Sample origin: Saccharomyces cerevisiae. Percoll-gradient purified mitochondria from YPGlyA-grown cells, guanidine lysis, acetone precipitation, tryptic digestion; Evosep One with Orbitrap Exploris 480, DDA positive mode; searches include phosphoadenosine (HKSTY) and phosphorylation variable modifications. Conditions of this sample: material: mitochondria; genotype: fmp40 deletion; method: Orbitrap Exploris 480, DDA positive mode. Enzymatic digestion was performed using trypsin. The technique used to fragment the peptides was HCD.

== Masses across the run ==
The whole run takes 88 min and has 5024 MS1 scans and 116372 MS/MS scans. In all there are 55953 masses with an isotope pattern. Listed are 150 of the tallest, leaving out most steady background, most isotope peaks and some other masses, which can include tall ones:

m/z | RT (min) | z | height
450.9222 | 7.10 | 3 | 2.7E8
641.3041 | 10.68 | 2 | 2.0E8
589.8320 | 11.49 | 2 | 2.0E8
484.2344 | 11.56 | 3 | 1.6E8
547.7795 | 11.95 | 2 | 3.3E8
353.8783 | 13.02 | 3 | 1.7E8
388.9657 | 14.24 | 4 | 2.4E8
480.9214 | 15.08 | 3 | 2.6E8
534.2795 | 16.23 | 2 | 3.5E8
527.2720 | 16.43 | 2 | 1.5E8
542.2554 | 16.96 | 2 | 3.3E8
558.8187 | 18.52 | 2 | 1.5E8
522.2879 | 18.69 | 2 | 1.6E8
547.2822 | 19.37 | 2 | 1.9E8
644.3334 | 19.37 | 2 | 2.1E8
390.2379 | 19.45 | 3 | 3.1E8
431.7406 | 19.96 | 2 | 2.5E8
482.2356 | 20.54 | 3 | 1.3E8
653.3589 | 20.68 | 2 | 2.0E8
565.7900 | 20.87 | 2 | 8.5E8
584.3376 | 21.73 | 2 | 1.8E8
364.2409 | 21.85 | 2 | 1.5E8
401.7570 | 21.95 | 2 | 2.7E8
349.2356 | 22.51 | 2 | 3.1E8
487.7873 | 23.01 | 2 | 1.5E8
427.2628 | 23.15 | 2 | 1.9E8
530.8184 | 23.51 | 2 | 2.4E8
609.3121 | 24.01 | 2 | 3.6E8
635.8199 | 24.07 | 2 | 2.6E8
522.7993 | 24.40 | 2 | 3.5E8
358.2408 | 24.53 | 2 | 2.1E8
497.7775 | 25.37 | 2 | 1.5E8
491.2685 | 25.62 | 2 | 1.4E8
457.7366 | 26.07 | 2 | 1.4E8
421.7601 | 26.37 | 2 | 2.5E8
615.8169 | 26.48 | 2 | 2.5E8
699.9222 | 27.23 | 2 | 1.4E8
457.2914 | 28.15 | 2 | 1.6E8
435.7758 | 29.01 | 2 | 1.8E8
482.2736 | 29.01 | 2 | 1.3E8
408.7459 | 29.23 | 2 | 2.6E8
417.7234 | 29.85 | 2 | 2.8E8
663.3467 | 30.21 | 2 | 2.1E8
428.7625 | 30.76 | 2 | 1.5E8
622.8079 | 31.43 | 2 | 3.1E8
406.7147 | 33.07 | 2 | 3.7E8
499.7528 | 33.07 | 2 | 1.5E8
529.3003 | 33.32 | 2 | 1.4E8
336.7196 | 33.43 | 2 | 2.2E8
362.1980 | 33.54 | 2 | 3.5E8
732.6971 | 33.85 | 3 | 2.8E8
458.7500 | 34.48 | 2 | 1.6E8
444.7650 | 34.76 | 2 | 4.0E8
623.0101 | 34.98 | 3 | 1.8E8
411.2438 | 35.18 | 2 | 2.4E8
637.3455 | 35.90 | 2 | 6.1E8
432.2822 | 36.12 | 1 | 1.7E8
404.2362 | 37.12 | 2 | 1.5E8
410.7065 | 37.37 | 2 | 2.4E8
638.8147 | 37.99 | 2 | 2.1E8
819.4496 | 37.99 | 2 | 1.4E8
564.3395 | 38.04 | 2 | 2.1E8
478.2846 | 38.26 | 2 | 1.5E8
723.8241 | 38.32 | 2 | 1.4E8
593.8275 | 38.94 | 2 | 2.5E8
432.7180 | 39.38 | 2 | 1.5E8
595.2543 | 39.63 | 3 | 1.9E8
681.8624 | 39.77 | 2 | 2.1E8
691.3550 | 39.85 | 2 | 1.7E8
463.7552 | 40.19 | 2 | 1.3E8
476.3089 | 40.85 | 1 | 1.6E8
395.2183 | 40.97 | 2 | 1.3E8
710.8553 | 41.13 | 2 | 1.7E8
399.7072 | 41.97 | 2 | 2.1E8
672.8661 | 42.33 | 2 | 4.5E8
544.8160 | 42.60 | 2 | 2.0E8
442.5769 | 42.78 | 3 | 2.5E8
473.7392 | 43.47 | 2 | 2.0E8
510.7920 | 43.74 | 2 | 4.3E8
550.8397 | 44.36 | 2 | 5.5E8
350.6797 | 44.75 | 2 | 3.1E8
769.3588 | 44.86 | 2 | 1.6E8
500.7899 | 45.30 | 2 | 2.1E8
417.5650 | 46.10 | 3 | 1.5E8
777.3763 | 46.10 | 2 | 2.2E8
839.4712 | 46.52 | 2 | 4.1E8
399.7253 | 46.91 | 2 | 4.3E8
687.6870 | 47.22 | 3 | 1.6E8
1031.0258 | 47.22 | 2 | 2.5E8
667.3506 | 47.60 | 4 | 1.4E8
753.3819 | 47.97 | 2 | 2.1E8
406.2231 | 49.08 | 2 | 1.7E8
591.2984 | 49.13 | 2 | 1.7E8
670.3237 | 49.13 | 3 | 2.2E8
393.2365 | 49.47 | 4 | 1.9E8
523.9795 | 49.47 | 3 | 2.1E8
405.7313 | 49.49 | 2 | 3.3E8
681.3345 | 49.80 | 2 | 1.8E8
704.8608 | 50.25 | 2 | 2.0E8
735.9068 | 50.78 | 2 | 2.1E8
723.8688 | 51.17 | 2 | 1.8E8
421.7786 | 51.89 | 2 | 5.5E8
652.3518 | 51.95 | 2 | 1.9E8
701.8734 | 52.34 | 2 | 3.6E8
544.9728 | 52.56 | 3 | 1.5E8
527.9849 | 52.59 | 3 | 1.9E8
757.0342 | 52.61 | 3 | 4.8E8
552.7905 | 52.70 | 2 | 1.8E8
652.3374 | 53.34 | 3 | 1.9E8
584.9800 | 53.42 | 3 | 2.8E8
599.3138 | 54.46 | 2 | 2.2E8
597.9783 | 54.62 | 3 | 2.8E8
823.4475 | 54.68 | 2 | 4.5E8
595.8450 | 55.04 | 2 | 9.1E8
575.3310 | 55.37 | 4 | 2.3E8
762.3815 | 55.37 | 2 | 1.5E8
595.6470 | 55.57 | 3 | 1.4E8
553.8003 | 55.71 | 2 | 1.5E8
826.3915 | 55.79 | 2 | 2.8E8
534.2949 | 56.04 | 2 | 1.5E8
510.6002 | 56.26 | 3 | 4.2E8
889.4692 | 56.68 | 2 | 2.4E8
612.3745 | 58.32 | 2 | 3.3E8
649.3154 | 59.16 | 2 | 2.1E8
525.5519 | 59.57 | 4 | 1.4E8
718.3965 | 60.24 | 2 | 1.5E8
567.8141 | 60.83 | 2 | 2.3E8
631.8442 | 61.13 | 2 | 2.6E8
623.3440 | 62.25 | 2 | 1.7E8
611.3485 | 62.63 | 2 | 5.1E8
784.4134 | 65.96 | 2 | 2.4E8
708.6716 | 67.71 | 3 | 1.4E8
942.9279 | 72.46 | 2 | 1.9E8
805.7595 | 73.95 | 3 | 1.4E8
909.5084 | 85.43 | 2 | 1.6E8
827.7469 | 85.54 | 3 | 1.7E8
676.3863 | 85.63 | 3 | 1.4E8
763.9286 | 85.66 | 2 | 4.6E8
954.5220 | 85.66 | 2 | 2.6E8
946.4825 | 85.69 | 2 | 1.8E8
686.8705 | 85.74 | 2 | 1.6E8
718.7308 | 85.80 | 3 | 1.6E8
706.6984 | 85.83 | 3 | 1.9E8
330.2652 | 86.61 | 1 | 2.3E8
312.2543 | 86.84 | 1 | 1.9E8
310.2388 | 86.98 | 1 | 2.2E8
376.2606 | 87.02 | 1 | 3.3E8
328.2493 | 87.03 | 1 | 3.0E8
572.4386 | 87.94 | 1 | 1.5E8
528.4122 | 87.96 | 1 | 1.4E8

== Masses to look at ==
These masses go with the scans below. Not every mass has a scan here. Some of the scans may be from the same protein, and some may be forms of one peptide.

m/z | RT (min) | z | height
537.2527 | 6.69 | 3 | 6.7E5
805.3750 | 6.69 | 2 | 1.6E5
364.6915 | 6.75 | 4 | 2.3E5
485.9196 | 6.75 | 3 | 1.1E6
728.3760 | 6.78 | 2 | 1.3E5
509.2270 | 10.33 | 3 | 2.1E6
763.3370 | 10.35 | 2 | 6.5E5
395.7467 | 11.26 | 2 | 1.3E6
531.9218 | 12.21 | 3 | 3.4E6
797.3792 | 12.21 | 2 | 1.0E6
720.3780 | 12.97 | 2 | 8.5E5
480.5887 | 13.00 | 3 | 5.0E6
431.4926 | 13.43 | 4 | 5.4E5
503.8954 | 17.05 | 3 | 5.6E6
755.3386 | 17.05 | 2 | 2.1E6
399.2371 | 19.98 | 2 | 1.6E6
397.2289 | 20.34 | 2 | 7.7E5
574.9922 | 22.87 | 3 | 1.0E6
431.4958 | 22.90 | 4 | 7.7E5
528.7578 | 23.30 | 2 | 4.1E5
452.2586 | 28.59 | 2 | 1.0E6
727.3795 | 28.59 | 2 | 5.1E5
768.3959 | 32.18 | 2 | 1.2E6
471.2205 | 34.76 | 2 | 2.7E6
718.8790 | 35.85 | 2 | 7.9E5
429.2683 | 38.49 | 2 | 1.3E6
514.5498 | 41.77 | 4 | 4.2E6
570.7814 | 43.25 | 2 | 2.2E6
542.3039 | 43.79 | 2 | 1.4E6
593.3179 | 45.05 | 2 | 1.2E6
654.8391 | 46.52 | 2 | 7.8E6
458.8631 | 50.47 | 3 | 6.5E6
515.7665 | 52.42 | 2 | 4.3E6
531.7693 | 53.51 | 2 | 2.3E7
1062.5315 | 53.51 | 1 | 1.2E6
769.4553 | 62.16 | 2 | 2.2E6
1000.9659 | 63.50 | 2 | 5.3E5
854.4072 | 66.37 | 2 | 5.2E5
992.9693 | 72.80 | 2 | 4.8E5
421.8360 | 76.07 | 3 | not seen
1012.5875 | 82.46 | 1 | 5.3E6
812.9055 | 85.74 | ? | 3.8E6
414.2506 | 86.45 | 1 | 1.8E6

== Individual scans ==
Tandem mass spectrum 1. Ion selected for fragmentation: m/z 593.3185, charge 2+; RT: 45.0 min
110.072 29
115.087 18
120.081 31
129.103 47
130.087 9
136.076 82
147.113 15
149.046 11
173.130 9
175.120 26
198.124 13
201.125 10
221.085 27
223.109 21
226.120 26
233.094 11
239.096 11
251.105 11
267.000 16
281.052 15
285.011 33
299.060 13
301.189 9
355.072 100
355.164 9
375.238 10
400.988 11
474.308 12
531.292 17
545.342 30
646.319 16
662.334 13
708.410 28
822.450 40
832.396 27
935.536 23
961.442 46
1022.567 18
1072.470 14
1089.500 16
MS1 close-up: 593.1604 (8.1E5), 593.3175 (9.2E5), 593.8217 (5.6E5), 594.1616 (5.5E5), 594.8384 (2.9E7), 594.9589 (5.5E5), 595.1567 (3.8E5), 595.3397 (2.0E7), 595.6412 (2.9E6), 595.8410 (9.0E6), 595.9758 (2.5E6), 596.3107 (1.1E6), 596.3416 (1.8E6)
Fragment matches:
136.076 → Imm-Y
175.120 → y1+
223.109 → a2+
233.094 → b2-H2O+
251.105 → b2+
375.238 → y3+
474.308 → y4+
545.342 → y5+
708.410 → y6+
822.450 → y7+
935.536 → y8+
1022.567 → y9+
First choice: YSLNYAVISR - 99%
From: Folic acid synthesis protein FOL1 (FOL1, P53848)

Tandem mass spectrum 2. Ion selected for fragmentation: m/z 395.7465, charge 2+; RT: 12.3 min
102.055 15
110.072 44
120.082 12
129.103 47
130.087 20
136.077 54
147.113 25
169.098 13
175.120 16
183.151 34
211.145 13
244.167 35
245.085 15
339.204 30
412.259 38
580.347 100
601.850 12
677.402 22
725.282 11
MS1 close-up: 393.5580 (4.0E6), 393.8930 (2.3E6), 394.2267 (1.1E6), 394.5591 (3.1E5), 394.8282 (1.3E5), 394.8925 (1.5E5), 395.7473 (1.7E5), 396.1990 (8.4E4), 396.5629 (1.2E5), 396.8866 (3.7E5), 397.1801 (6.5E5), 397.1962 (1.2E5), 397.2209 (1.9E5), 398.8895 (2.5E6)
Fragment matches: nothing assigned
First choice: no peptide assigned

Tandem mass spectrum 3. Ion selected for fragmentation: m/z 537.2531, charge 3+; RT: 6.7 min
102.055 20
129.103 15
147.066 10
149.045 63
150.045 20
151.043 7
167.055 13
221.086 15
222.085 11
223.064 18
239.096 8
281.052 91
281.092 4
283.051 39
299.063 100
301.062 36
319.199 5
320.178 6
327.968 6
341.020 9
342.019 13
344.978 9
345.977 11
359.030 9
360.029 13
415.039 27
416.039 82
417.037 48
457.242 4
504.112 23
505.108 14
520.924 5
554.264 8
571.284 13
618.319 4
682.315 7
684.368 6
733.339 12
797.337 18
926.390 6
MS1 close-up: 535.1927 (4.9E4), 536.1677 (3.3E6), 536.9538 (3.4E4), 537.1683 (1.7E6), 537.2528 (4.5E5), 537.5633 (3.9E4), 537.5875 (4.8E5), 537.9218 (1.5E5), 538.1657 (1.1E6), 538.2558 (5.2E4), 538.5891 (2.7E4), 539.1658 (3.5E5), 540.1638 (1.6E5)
Fragment matches:
102.055 → Imm-E
129.103 → y1-H2O+
319.199 → y3+
457.242 → b5+
554.264 → b6-NH3+
571.284 → b6+
682.315 → y6+
684.368 → b7+
733.339 → y7-CH4SO+
797.337 → y7+
926.390 → y8+
First choice: AKEAGNLEDSEM[+15.9949]TAK - 90%
From: Small ribosomal subunit protein mS43 (MRP1, P10662)

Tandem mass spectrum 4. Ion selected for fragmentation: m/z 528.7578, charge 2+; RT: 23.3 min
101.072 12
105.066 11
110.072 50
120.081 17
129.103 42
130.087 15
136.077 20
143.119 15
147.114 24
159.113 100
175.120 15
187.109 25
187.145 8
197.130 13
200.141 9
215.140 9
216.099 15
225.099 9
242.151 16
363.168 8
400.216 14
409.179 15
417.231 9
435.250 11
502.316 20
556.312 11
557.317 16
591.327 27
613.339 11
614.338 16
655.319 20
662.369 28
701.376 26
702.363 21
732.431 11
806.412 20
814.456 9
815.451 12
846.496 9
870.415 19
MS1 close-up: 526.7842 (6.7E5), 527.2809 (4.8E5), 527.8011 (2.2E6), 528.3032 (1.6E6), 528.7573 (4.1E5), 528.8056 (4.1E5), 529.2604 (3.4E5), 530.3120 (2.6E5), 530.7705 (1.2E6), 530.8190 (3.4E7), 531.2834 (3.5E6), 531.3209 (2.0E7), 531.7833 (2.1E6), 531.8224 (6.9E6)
Fragment matches:
101.072 → Imm-Q
120.081 → Imm-F
129.103 → y1-H2O+
130.087 → y1-NH3+
147.114 → y1+
159.113 → a2+
187.109 → b2+
363.168 → internal SQF
409.179 → y3+
655.319 → y5+
806.412 → y7-CH4SO+
870.415 → y7+
First choice: SVSQFVM[+15.9949]DK - 99%
From: Folic acid synthesis protein FOL1 (FOL1, P53848)

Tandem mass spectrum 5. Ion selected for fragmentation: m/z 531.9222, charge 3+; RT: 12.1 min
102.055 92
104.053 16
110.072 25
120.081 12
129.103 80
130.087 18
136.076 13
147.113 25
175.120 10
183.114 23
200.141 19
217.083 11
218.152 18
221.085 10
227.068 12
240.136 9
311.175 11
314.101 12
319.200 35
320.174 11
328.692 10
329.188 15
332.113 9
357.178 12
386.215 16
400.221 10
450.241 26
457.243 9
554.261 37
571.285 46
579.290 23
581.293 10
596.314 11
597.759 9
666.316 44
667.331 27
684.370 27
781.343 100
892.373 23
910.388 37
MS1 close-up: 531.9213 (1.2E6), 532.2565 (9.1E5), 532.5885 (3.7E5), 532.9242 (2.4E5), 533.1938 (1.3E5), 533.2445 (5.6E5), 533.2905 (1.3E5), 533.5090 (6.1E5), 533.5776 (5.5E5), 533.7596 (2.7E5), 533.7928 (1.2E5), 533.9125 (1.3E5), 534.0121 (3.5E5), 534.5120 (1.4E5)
Compared with scan 3, this peptide measures about 15.99 Da lighter. Recurring here: scan 3's b5+, b6+, b7+ and y3+. Moved by the same mass: that scan's y6+ to 666.316, y7+ to 781.343, y8+ to 910.388.
Fragment matches:
102.055 → Imm-E
104.053 → Imm-M
129.103 → y1-H2O+
130.087 → y1-NH3+
147.113 → y1+
183.114 → b2-NH3+
200.141 → b2+
217.083 → internal SE
218.152 → y2+
311.175 → b3-H2O+
314.101 → internal EDS-H2O
319.200 → y3+
329.188 → b3+
332.113 → internal EDS
357.178 → internal NLE
400.221 → b4+
450.241 → y4+
457.243 → b5+
554.261 → b6-NH3+
571.285 → b6+
579.290 → y5+
666.316 → y6+
684.370 → b7+
781.343 → y7+
892.373 → y8-H2O+
910.388 → y8+
First choice: AKEAGNLEDSEMTAK - 99%
From: Small ribosomal subunit protein mS43 (MRP1, P10662)

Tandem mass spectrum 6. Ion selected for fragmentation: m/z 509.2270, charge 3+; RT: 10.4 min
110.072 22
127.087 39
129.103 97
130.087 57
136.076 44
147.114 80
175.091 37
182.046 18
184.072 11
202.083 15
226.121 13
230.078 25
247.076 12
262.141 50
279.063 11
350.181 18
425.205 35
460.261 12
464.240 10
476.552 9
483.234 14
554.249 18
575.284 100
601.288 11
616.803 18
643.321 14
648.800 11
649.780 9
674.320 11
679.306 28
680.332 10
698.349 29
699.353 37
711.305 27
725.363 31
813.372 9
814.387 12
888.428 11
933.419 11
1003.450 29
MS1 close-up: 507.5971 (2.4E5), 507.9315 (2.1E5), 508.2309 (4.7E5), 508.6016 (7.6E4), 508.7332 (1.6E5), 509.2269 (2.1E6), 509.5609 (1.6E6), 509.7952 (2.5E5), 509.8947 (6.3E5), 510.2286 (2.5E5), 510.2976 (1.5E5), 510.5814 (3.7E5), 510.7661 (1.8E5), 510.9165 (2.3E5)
Fragment matches:
129.103 → y1-H2O+
130.087 → y1-NH3+
136.076 → Imm-Y
147.114 → y1+
202.083 → a2+
230.078 → b2+
262.141 → y2+
425.205 → y3+
483.234 → internal PNRD
554.249 → y4+
575.284 → y9++
616.803 → y10-CH4SO++
648.800 → y10++
725.363 → internal PNRDIE
First choice: NDM[+15.9949]PNRDIEYDK - 99%
From: Small ribosomal subunit protein mS43 (MRP1, P10662)

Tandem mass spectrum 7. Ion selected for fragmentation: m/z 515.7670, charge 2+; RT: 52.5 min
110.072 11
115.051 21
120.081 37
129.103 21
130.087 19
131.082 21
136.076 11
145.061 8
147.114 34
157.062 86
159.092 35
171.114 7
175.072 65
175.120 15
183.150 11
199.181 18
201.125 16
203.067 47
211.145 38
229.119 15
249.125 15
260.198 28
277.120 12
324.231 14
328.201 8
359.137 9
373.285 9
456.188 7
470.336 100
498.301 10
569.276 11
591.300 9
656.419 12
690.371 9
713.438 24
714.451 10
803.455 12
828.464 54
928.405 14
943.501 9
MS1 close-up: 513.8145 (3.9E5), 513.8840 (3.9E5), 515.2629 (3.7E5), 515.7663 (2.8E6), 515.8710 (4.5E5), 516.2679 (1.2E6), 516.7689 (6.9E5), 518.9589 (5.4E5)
Fragment matches:
129.103 → y1-H2O+
130.087 → y1-NH3+
147.114 → y1+
159.092 → Imm-W
175.072 → a2+
183.150 → internal PL-CO
203.067 → b2+
211.145 → internal PL
260.198 → y2+
324.231 → internal PLI
359.137 → internal N[+0.9840]GW
373.285 → y3+
456.188 → internal N[+0.9840]GWP
470.336 → y4+
656.419 → y5+
713.438 → y6+
828.464 → y7+
943.501 → y8+
First choice: SDN[+0.9840]GWPLIK - 99%
From: Proline dehydrogenase, mitochondrial (PUT1, P09368)

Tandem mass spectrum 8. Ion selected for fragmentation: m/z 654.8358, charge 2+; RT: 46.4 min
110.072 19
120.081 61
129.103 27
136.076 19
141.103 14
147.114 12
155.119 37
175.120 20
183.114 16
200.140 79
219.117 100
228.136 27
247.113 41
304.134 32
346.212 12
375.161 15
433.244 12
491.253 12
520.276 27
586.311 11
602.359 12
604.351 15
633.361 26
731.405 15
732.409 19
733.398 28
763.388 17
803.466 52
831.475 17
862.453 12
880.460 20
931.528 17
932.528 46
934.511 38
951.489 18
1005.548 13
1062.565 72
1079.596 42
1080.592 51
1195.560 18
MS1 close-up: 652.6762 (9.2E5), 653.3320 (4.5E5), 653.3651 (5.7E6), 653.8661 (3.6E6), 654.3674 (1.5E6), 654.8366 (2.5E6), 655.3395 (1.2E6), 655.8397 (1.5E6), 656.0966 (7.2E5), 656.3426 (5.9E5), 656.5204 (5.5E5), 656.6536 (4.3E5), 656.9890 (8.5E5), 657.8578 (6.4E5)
Fragment matches:
120.081 → Imm-F
175.120 → y1+
200.140 → a2+
228.136 → b2+
491.253 → y5+
604.351 → y6+
733.398 → y7+
862.453 → y8-H2O+
880.460 → y8+
951.489 → y9+
First choice: INEAFEIATSGR picked at isotope +1 - 85%
From: Acetolactate synthase catalytic subunit, mitochondrial (ILV2, P07342)

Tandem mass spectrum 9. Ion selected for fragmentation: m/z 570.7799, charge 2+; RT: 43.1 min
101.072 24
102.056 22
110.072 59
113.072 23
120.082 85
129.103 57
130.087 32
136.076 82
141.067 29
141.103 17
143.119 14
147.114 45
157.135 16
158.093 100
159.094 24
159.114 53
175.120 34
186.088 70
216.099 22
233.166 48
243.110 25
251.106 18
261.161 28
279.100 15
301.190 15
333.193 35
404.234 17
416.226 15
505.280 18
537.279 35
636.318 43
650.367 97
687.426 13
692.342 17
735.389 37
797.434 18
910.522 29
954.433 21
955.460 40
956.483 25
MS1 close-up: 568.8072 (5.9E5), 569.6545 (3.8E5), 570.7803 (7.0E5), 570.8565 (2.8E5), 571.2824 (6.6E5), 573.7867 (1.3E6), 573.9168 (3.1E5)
Fragment matches:
129.103 → y1-H2O+
130.087 → y1-NH3+
136.076 → Imm-Y
147.114 → y1+
158.093 → a2+
159.094 → Imm-W
186.088 → b2+
243.110 → b3+
333.193 → y2+
404.234 → y3+
505.280 → y4+
636.318 → y5+
735.389 → y6+
First choice: NAGYVMTAWK - 99%
From: Protoheme IX farnesyltransferase, mitochondrial (COX10, P21592)

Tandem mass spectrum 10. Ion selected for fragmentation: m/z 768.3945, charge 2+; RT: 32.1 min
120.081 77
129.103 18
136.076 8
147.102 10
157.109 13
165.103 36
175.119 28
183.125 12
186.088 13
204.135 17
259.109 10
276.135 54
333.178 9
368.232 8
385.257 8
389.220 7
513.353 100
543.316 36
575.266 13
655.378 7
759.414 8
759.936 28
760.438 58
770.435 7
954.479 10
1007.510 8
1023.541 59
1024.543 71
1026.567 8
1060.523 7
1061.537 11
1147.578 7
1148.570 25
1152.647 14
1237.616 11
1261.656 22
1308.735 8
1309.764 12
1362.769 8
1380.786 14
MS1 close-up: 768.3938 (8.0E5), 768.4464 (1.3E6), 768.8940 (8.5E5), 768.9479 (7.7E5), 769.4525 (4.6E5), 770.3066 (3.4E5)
Fragment matches:
120.081 → Imm-F
129.103 → y1-H2O+
204.135 → y2+
259.109 → b2-NH3+
276.135 → b2+
333.178 → y3+
389.220 → b3+
543.316 → y5+
1060.523 → y10+
First choice: FQLSSSQNTPIEGK - 90%
From: Folic acid synthesis protein FOL1 (FOL1, P53848)

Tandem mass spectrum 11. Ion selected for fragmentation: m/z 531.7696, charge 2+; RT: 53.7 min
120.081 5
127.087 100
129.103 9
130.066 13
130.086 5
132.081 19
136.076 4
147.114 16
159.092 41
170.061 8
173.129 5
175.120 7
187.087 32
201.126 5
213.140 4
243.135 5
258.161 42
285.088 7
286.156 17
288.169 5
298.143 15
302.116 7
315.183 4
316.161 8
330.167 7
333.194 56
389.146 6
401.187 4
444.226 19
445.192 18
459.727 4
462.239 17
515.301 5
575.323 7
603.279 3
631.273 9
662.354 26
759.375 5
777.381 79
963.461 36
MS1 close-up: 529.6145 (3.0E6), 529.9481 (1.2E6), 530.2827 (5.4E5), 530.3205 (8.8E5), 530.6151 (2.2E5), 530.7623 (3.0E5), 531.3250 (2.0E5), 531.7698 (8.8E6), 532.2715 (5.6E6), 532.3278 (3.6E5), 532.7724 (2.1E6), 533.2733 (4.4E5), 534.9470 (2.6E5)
Fragment matches:
129.103 → y1-H2O+
130.086 → y1-NH3+
147.114 → y1+
159.092 → Imm-W
173.129 → internal SI-CO
201.126 → internal SI
243.135 → internal IE
258.161 → a2+
286.156 → b2+
302.116 → internal WD
315.183 → y2-H2O+
330.167 → internal SIE
333.194 → y2+
389.146 → internal WDS
401.187 → b3+
444.226 → y3-H2O+
445.192 → internal DSIE
462.239 → y3+
575.323 → y4+
662.354 → y5+
759.375 → y6-H2O+
777.381 → y6+
963.461 → y7+
First choice: VWDSIEWK - 99%
From: Small ribosomal subunit protein mS43 (MRP1, P10662)

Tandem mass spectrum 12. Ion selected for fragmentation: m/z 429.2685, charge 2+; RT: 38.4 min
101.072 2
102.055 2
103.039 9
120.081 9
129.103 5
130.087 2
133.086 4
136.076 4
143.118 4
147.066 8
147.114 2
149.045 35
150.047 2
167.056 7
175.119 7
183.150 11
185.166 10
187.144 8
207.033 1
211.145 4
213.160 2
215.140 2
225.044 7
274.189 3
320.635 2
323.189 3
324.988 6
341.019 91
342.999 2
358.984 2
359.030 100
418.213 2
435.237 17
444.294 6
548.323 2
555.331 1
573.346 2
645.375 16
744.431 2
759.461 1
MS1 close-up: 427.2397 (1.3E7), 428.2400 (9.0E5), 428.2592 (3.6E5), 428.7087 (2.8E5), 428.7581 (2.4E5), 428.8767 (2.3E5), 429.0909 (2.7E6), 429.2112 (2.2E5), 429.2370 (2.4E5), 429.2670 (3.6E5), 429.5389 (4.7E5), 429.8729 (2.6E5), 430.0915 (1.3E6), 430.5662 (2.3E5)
Fragment matches:
136.076 → Imm-Y
175.119 → y1+
185.166 → a2+
213.160 → b2+
323.189 → y5++
418.213 → y3-NH3+
435.237 → y3+
548.323 → y4+
645.375 → y5+
744.431 → y6+
First choice: LVPLPYR - 98%
From: Folic acid synthesis protein FOL1 (FOL1, P53848)

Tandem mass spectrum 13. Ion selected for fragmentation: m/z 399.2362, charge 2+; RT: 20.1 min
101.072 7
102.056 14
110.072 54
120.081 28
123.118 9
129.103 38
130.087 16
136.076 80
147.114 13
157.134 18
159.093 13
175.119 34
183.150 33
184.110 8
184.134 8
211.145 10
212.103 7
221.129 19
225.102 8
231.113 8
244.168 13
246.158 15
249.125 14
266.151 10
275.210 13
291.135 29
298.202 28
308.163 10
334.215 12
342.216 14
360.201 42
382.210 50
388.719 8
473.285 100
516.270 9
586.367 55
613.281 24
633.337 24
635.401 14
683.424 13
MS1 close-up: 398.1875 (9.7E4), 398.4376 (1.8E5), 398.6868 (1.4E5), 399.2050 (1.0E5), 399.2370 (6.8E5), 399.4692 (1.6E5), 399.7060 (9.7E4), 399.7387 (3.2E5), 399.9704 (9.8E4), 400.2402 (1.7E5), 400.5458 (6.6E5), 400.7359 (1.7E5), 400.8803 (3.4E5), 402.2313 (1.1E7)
Fragment matches:
175.119 → y1+
184.110 → a2+
212.103 → b2+
246.158 → y2+
308.163 → b3-NH3+
342.216 → y6++
360.201 → y3+
473.285 → y4+
586.367 → y5+
683.424 → y6+
First choice: NPLLNAR - 99%
From: Protoheme IX farnesyltransferase, mitochondrial (COX10, P21592)

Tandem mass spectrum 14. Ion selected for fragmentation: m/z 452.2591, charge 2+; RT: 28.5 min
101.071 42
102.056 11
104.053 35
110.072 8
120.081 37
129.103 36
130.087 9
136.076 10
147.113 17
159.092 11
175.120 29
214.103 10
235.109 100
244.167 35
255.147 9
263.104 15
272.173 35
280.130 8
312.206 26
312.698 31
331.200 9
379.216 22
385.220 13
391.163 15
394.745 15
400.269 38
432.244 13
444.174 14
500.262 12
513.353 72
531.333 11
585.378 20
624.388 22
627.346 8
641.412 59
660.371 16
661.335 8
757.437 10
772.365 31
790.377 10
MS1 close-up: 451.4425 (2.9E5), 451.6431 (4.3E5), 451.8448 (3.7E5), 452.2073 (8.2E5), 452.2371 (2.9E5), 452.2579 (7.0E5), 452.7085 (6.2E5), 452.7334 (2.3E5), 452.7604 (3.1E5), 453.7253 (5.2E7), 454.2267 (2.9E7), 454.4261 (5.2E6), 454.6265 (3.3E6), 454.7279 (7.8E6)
Fragment matches:
101.071 → Imm-Q
120.081 → Imm-F
175.120 → y1+
235.109 → a2+
255.147 → y2-NH3+
263.104 → b2+
272.173 → y2+
312.698 → y5-NH3++
391.163 → b3+
394.745 → y6++
400.269 → y3+
513.353 → y4+
624.388 → y5-NH3+
641.412 → y5+
First choice: DFQIKPR - 99%
From: Probable electron transfer flavoprotein subunit beta (CIR1, P42940)

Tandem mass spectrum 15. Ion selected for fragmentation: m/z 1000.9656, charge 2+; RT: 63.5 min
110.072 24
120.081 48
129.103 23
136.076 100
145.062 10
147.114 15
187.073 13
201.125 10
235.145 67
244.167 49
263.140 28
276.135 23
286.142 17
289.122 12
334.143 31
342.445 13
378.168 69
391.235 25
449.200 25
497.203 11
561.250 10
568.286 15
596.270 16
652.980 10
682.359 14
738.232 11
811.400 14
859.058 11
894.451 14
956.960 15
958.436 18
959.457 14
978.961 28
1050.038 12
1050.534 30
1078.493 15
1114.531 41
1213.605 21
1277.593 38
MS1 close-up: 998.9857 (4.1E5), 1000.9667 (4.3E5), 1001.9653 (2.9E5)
Fragment matches:
120.081 → Imm-F
129.103 → y1-H2O+
136.076 → Imm-Y
147.114 → y1+
187.073 → internal DA
235.145 → a2+
244.167 → y2+
263.140 → b2+
276.135 → internal FQ
286.142 → internal VDA
334.143 → internal DAF
378.168 → b3+
391.235 → y3+
449.200 → b4+
596.270 → b5+
682.359 → y5+
811.400 → y6+
958.436 → y7+
1050.534 → y9-CH4SO+
1114.531 → y9+
1277.593 → y10+
First choice: YVDAFQYGVM[+15.9949]EYQFPK - 99%
From: Peroxisomal acyl-coenzyme A thioester hydrolase 1 (TES1, P41903)

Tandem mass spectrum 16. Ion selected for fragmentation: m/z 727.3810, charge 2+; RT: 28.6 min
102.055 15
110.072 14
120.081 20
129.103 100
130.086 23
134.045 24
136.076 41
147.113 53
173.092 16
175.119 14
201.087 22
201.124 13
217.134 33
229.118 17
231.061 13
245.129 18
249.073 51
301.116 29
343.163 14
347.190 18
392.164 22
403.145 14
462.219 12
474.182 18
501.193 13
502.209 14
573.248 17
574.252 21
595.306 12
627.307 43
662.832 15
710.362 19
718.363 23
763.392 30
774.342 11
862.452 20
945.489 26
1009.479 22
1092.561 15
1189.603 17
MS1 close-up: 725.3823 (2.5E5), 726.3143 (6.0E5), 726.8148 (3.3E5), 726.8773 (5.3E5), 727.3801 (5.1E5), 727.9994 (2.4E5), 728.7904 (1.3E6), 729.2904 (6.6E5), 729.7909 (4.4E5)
Fragment matches:
102.055 → Imm-E
120.081 → Imm-F
129.103 → y1-H2O+
130.086 → y1-NH3+
147.113 → y1+
347.190 → y3+
392.164 → internal PFM[+15.9949]
462.219 → y4+
595.306 → y11-CH4SO++
627.307 → y11++
662.832 → y12++
718.363 → precursor-NH3++
763.392 → y7+
862.452 → y8+
945.489 → y9-CH4SO+
1009.479 → y9+
1092.561 → y10-CH4SO+
1189.603 → y11-CH4SO+
First choice: KAPFM[+15.9949]VSTIDAEK picked at isotope +1 - 99%
From: Proline dehydrogenase, mitochondrial (PUT1, P09368)

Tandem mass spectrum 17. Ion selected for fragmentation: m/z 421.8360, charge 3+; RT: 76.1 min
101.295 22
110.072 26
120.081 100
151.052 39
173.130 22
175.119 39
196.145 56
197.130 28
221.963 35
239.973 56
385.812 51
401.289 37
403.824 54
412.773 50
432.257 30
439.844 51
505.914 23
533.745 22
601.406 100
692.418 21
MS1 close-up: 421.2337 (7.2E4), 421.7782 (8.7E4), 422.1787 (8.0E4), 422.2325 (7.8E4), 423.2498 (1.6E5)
Fragment matches: nothing assigned
First choice: none found

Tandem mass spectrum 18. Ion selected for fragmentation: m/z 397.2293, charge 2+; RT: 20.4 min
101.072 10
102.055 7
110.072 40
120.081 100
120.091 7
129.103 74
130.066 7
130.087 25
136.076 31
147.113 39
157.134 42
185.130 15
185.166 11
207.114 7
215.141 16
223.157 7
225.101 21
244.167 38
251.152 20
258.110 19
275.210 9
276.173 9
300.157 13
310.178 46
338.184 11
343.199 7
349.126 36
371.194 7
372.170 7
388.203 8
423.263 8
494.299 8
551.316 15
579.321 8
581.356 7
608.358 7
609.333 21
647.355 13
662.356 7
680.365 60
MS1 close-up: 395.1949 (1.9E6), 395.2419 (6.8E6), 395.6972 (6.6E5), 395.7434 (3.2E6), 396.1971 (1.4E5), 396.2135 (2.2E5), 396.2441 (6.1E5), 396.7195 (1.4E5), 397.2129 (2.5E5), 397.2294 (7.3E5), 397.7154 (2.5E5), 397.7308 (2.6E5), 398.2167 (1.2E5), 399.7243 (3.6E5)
Fragment matches:
129.103 → y1-H2O+
130.087 → y1-NH3+
136.076 → Imm-Y
147.113 → y1+
157.134 → a2+
185.130 → b2+
258.110 → internal ADA
300.157 → b3+
310.178 → y2+
343.199 → a4+
371.194 → b4+
423.263 → y3+
494.299 → y4+
609.333 → y5+
662.356 → y6-H2O+
680.365 → y6+
First choice: LADAIYK - 99%
From: Folic acid synthesis protein FOL1 (FOL1, P53848)

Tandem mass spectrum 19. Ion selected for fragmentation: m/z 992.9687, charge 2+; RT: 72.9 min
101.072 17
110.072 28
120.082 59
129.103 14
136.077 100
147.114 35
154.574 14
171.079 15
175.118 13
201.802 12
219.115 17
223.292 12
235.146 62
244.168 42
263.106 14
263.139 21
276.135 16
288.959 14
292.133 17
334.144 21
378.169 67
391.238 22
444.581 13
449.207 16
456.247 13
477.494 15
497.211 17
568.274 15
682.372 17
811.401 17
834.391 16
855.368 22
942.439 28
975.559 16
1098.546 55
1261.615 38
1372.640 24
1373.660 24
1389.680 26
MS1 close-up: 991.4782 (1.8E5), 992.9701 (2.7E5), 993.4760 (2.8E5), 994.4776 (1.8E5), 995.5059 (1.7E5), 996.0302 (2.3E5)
Against scan 15, the neutral mass is about 15.99 Da lighter. Shared peaks include that scan's b2+, b3+, b4+, y1+, y2+, y3+, y5+ and y6+. Moved by the same mass: scan 15's y7+ to 942.439, y9+ to 1098.546, y10+ to 1261.615.
Fragment matches:
101.072 → Imm-Q
120.082 → Imm-F
129.103 → y1-H2O+
136.077 → Imm-Y
147.114 → y1+
219.115 → internal AF
235.146 → a2+
244.168 → y2+
263.139 → b2+
276.135 → internal FQ
292.133 → internal QY
334.144 → internal DAF
378.169 → b3+
391.238 → y3+
449.207 → b4+
682.372 → y5+
811.401 → y6+
942.439 → y7+
1098.546 → y9+
1261.615 → y10+
1372.640 → y11-NH3+
1389.680 → y11+
First choice: YVDAFQYGVMEYQFPK - 99%
From: Peroxisomal acyl-coenzyme A thioester hydrolase 1 (TES1, P41903)

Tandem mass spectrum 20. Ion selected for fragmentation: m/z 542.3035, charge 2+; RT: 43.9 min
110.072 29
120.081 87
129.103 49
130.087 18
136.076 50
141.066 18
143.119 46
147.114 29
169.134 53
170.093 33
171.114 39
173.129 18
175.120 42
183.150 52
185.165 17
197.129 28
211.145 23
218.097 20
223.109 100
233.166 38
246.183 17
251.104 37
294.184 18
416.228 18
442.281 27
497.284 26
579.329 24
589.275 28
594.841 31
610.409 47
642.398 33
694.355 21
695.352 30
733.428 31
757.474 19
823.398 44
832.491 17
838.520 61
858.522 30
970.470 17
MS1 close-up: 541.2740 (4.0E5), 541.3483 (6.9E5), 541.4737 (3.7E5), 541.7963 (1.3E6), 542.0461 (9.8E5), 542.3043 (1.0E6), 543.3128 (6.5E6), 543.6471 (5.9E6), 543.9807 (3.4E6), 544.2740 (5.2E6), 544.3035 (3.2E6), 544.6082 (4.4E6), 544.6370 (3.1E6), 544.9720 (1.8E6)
Fragment matches:
175.120 → y1+
218.097 → a2+
416.228 → y4+
642.398 → y6+
838.520 → y8+
First choice: NMPVLLGPSR - 90%
From: Folic acid synthesis protein FOL1 (FOL1, P53848)

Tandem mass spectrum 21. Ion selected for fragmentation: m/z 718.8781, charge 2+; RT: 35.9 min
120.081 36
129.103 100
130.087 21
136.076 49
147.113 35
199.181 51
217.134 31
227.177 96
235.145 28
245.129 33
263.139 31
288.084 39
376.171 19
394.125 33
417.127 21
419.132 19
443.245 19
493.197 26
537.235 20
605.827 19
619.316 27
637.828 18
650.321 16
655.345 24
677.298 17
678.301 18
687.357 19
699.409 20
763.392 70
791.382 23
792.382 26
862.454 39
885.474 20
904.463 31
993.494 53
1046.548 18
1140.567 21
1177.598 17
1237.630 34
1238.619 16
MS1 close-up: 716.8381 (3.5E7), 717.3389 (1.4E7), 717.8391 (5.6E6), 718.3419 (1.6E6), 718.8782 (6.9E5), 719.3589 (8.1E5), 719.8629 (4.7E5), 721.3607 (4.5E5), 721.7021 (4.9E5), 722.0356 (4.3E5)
Fragment matches:
120.081 → Imm-F
129.103 → y1-H2O+
130.087 → y1-NH3+
147.113 → y1+
376.171 → internal PFM
619.316 → y11++
763.392 → y7+
862.454 → b8+
993.494 → y9+
1140.567 → y10+
1237.630 → y11+
First choice: KAPFMVSTIDAEK - 99%
From: Proline dehydrogenase, mitochondrial (PUT1, P09368)

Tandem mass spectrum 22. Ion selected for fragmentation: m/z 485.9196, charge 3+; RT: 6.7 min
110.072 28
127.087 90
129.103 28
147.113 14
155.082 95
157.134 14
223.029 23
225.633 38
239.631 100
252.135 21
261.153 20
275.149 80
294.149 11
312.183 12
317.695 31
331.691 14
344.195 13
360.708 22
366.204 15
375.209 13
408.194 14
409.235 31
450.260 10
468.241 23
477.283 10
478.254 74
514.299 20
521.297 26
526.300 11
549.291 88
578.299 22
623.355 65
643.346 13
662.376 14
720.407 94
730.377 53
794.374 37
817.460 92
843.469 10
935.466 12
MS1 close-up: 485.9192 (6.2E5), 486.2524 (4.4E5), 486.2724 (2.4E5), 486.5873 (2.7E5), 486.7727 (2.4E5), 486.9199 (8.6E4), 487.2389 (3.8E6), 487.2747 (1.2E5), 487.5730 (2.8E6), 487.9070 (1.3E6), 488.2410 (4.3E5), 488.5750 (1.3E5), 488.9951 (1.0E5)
Fragment matches:
110.072 → Imm-H
129.103 → y1-H2O+
147.113 → y1+
239.631 → b4++
275.149 → b5++
294.149 → y2+
331.691 → b6++
344.195 → y3-CH4SO+
366.204 → b7-H2O++
375.209 → b7++
408.194 → y3+
450.260 → a4+
468.241 → b9++
478.254 → b4+
514.299 → y5-CH4SO+
521.297 → a5+
549.291 → b5+
578.299 → y5+
643.346 → y6-CH4SO+
662.376 → b6+
730.377 → y7-CH4SO+
794.374 → y7+
935.466 → b9+
First choice: RPSHAISEGLNM[+15.9949]K - 99%
From: Protoheme IX farnesyltransferase, mitochondrial (COX10, P21592)

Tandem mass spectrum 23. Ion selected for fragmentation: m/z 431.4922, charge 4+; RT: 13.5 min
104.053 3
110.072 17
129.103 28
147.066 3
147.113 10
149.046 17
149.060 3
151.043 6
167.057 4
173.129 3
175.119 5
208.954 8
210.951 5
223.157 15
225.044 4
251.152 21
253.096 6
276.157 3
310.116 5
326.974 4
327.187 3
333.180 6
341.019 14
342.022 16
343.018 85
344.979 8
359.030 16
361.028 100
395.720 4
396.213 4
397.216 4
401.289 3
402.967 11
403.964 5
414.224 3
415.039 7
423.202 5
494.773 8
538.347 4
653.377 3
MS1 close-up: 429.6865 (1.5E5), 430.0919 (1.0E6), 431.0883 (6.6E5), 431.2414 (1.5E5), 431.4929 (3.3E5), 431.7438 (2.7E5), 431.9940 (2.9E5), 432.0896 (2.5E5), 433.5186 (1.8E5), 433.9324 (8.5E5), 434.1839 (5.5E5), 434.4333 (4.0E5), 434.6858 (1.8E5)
Fragment matches:
110.072 → Imm-H
175.119 → y1+
253.096 → b2+
310.116 → b3+
327.187 → y5++
395.720 → y6++
401.289 → y3+
423.202 → b4+
494.773 → y8++
538.347 → y4+
653.377 → y5+
First choice: DHGLLAKPTHDHIIR - 90%
From: Ornithine aminotransferase (CAR2, P07991)

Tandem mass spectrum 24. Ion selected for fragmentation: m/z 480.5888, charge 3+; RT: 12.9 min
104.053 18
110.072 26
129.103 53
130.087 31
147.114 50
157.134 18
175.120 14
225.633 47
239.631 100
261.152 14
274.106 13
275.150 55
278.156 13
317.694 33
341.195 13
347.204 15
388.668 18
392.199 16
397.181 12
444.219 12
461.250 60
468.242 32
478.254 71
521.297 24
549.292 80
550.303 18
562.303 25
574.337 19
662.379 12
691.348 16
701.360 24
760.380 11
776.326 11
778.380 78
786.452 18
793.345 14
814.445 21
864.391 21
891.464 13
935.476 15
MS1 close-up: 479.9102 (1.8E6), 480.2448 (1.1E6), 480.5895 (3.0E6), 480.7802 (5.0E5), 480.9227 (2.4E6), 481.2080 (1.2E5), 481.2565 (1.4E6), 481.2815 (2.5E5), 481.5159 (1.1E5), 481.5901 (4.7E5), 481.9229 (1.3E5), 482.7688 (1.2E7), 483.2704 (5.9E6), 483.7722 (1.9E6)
Relative to scan 22, the neutral mass is about 15.99 Da lighter. Recurring here: scan 22's b4+, b4++, b5+, b5++, b6+, b9+, b9++ and y1+. Moved by the same mass: scan 22's y2+ to 278.156, y3+ to 392.199, y5+ to 562.303, y7+ to 778.380.
Fragment matches:
104.053 → Imm-M
110.072 → Imm-H
129.103 → y1-H2O+
130.087 → y1-NH3+
147.114 → y1+
239.631 → b4++
274.106 → internal SEG
275.150 → b5++
278.156 → y2+
341.195 → b3+
392.199 → y3+
468.242 → b9++
478.254 → b4+
521.297 → a5+
549.292 → b5+
562.303 → y5+
662.379 → b6+
691.348 → y6+
778.380 → y7+
891.464 → y8+
935.476 → b9+
First choice: RPSHAISEGLNMK - 99%
From: Protoheme IX farnesyltransferase, mitochondrial (COX10, P21592)

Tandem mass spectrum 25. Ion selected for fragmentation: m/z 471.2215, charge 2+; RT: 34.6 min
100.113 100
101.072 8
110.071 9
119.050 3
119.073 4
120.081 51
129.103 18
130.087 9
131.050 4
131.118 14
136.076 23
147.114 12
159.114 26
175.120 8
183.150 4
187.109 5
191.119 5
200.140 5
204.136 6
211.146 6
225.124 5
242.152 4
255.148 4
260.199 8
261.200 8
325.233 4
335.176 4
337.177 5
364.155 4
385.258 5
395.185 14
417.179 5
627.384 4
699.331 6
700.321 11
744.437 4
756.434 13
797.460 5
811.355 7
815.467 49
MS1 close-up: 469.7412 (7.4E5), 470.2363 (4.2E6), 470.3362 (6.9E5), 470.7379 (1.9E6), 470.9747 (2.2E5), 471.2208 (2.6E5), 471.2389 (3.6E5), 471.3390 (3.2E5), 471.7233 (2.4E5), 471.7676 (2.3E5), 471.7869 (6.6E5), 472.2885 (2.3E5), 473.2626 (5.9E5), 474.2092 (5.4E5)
Fragment matches: nothing assigned
First choice: unknown

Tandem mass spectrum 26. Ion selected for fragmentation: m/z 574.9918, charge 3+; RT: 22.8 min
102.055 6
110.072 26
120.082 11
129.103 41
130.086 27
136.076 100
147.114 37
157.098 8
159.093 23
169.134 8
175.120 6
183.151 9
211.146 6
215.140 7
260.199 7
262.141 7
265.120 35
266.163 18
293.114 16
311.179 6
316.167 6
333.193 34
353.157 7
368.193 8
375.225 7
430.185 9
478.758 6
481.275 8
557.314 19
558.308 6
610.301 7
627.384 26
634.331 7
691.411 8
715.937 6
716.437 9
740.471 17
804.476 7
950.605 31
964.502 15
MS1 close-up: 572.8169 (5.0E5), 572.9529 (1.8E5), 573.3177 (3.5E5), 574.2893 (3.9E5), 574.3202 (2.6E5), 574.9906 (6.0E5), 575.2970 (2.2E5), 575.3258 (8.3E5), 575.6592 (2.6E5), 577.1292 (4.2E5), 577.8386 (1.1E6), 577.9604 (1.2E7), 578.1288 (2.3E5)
Fragment matches:
102.055 → Imm-E
110.072 → Imm-H
129.103 → y1-H2O+
130.086 → y1-NH3+
136.076 → Imm-Y
147.114 → y1+
183.151 → internal PL-CO
211.146 → internal PL
260.199 → y2+
265.120 → a2+
266.163 → internal HK
293.114 → b2+
353.157 → internal SQH
627.384 → y7+
634.331 → b12++
715.937 → y14++
716.437 → y14++ iso1
740.471 → y8+
950.605 → y10+
First choice: YESQHKPLLGGGPVIK - 90%
From: Aspartyl aminopeptidase 4 (APE4, P38821)

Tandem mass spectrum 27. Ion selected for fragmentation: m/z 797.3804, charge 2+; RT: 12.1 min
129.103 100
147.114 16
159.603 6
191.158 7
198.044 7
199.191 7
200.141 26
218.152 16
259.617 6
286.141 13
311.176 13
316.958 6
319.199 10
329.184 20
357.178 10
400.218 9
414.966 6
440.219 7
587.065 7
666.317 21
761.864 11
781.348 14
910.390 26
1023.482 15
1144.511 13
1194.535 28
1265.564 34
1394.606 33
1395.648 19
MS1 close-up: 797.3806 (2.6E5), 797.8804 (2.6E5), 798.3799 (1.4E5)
The same neutral mass as scan 5, at another charge and at about the same time. The peaks in common include scan 5's b3+, b4+, y1+, y2+, y3+, y6+, y7+ and y8+.
Fragment matches:
129.103 → y1-H2O+
147.114 → y1+
200.141 → b2+
218.152 → y2+
311.176 → b3-H2O+
319.199 → y3+
329.184 → b3+
357.178 → internal NLE
400.218 → b4+
440.219 → b5-NH3+
666.317 → y6+
761.864 → y14++
781.348 → y7+
910.390 → y8+
1023.482 → y9+
1144.511 → b11+
1194.535 → y11+
1265.564 → y12+
1394.606 → y13+
First choice: AKEAGNLEDSEMTAK - 99%
From: Small ribosomal subunit protein mS43 (MRP1, P10662)

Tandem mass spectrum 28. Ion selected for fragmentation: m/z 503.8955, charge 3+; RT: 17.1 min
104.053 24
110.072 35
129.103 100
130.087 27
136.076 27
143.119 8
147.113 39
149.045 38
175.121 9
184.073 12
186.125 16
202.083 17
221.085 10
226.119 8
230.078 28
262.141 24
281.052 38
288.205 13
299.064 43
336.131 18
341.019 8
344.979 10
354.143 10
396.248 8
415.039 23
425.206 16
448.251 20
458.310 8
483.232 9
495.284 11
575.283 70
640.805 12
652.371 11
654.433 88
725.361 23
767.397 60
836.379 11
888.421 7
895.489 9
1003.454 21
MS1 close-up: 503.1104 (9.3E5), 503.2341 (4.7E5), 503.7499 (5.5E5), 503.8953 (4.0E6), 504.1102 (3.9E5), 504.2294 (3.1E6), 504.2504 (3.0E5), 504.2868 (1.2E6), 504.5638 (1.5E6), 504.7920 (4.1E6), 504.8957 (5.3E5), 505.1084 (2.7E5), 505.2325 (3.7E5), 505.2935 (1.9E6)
Relative to scan 6, this peptide measures about 15.99 Da lighter. Recurring here: that scan's b2+, y1+, y2+, y3+ and y9++. Shifted by that mass, divided by the ion's charge: scan 6's y10++ to 640.805.
Fragment matches:
104.053 → Imm-M
129.103 → y1-H2O+
130.087 → y1-NH3+
136.076 → Imm-Y
147.113 → y1+
202.083 → a2+
230.078 → b2+
262.141 → y2+
425.206 → y3+
483.232 → internal PNRD
575.283 → y9++
640.805 → y10++
725.361 → internal PNRDIE
First choice: NDMPNRDIEYDK - 90%
From: Small ribosomal subunit protein mS43 (MRP1, P10662)

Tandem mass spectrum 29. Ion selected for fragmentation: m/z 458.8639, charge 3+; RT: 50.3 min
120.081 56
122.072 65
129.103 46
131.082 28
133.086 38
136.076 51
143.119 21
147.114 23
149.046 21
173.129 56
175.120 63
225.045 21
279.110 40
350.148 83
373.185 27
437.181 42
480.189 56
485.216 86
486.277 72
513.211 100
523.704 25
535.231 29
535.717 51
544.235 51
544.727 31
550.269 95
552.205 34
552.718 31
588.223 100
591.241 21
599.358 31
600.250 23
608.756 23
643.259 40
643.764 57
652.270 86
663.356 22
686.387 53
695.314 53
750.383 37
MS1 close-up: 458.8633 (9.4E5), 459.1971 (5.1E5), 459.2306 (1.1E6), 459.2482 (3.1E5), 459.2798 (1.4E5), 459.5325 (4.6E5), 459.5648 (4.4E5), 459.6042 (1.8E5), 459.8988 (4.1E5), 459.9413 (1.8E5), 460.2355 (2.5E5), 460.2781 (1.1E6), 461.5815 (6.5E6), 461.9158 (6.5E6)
Fragment matches: nothing assigned
First choice: no confident match

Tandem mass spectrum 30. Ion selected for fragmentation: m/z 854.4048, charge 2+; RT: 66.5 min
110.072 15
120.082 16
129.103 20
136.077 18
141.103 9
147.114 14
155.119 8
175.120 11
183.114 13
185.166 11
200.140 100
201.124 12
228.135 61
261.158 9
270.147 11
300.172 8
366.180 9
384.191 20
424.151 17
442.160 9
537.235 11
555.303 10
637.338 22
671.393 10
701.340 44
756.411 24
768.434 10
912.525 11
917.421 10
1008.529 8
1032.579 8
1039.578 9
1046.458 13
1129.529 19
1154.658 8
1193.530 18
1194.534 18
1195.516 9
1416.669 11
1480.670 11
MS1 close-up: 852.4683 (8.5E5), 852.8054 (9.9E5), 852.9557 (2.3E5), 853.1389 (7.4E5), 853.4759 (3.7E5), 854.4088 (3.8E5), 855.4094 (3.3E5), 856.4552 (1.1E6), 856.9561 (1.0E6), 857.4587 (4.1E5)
Fragment matches:
120.082 → Imm-F
129.103 → y1-H2O+
136.077 → Imm-Y
147.114 → y1+
183.114 → internal IS-H2O
200.140 → a2+
201.124 → internal IS
228.135 → b2+
384.191 → b4-H2O+
637.338 → y5-CH4SO+
701.340 → y5+
917.421 → y7+
1046.458 → y8+
1129.529 → y9-CH4SO+
1193.530 → y9+
1194.534 → y9+ iso1
1480.670 → y12+
First choice: NISSIFESEPM[+15.9949]YFK - 90%
From: Folic acid synthesis protein FOL1 (FOL1, P53848)

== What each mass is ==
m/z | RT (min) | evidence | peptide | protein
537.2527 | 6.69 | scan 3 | AKEAGNLEDSEM[+15.9949]TAK | MRP1
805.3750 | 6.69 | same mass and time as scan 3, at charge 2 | AKEAGNLEDSEM[+15.9949]TAK | MRP1
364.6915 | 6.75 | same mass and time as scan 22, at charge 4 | RPSHAISEGLNM[+15.9949]K | COX10
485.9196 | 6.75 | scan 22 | RPSHAISEGLNM[+15.9949]K | COX10
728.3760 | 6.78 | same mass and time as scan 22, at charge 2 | RPSHAISEGLNM[+15.9949]K | COX10
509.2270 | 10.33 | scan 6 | NDM[+15.9949]PNRDIEYDK | MRP1
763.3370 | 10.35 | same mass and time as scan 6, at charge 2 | NDM[+15.9949]PNRDIEYDK | MRP1
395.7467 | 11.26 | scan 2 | no label | -
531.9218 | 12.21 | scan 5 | AKEAGNLEDSEMTAK | MRP1
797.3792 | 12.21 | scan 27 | AKEAGNLEDSEMTAK | MRP1
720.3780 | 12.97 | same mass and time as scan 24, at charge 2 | RPSHAISEGLNMK | COX10
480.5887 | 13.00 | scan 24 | RPSHAISEGLNMK | COX10
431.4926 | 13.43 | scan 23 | DHGLLAKPTHDHIIR | CAR2
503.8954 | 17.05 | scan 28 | NDMPNRDIEYDK | MRP1
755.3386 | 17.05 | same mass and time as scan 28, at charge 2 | NDMPNRDIEYDK | MRP1
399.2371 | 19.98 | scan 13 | NPLLNAR | COX10
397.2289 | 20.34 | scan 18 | LADAIYK | FOL1
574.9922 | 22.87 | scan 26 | YESQHKPLLGGGPVIK | APE4
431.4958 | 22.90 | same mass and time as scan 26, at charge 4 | YESQHKPLLGGGPVIK | APE4
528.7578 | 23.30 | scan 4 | SVSQFVM[+15.9949]DK | FOL1
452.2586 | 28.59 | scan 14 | DFQIKPR | CIR1
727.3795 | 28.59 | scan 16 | KAPFM[+15.9949]VSTIDAEK picked at isotope +1 | PUT1
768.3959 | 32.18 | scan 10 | FQLSSSQNTPIEGK | FOL1
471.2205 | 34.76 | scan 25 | no label | -
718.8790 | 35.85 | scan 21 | KAPFMVSTIDAEK | PUT1
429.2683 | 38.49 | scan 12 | LVPLPYR | FOL1
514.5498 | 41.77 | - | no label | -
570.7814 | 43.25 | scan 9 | NAGYVMTAWK | COX10
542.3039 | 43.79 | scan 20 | NMPVLLGPSR | FOL1
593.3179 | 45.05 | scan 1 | YSLNYAVISR | FOL1
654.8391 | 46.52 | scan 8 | INEAFEIATSGR picked at isotope +1 | ILV2
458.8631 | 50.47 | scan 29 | no label | -
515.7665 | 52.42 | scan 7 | SDN[+0.9840]GWPLIK | PUT1
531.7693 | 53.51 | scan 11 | VWDSIEWK | MRP1
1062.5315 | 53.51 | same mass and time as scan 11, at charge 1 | VWDSIEWK | MRP1
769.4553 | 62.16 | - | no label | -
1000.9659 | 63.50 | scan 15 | YVDAFQYGVM[+15.9949]EYQFPK | TES1
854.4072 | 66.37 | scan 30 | NISSIFESEPM[+15.9949]YFK | FOL1
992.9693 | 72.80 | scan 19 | YVDAFQYGVMEYQFPK | TES1
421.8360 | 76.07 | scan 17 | no label | -
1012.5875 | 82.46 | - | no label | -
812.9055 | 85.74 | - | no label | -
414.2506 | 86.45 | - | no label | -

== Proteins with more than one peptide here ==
- Scans 1, 4, 10, 12, 18, 20 and 30: 7 peptides of Folic acid synthesis protein FOL1 (FOL1, P53848). These scans cover residues 69-78, 99-107, 281-294, 332-345, 467-473, 757-766 and 815-821 of its 824 residues.
- Scans 3, 5, 6, 11, 27 and 28: 3 peptides of Small ribosomal subunit protein mS43 (MRP1, P10662). These scans cover residues 184-195, 231-245 and 296-303 of its 321 residues.
- Scans 7, 16 and 21: 2 peptides of Proline dehydrogenase, mitochondrial (PUT1, P09368). These scans cover residues 248-260 and 456-464 of its 476 residues.
- Scans 9, 13, 22 and 24: 3 peptides of Protoheme IX farnesyltransferase, mitochondrial (COX10, P21592). These scans cover residues 127-139 and 331-347 of its 462 residues.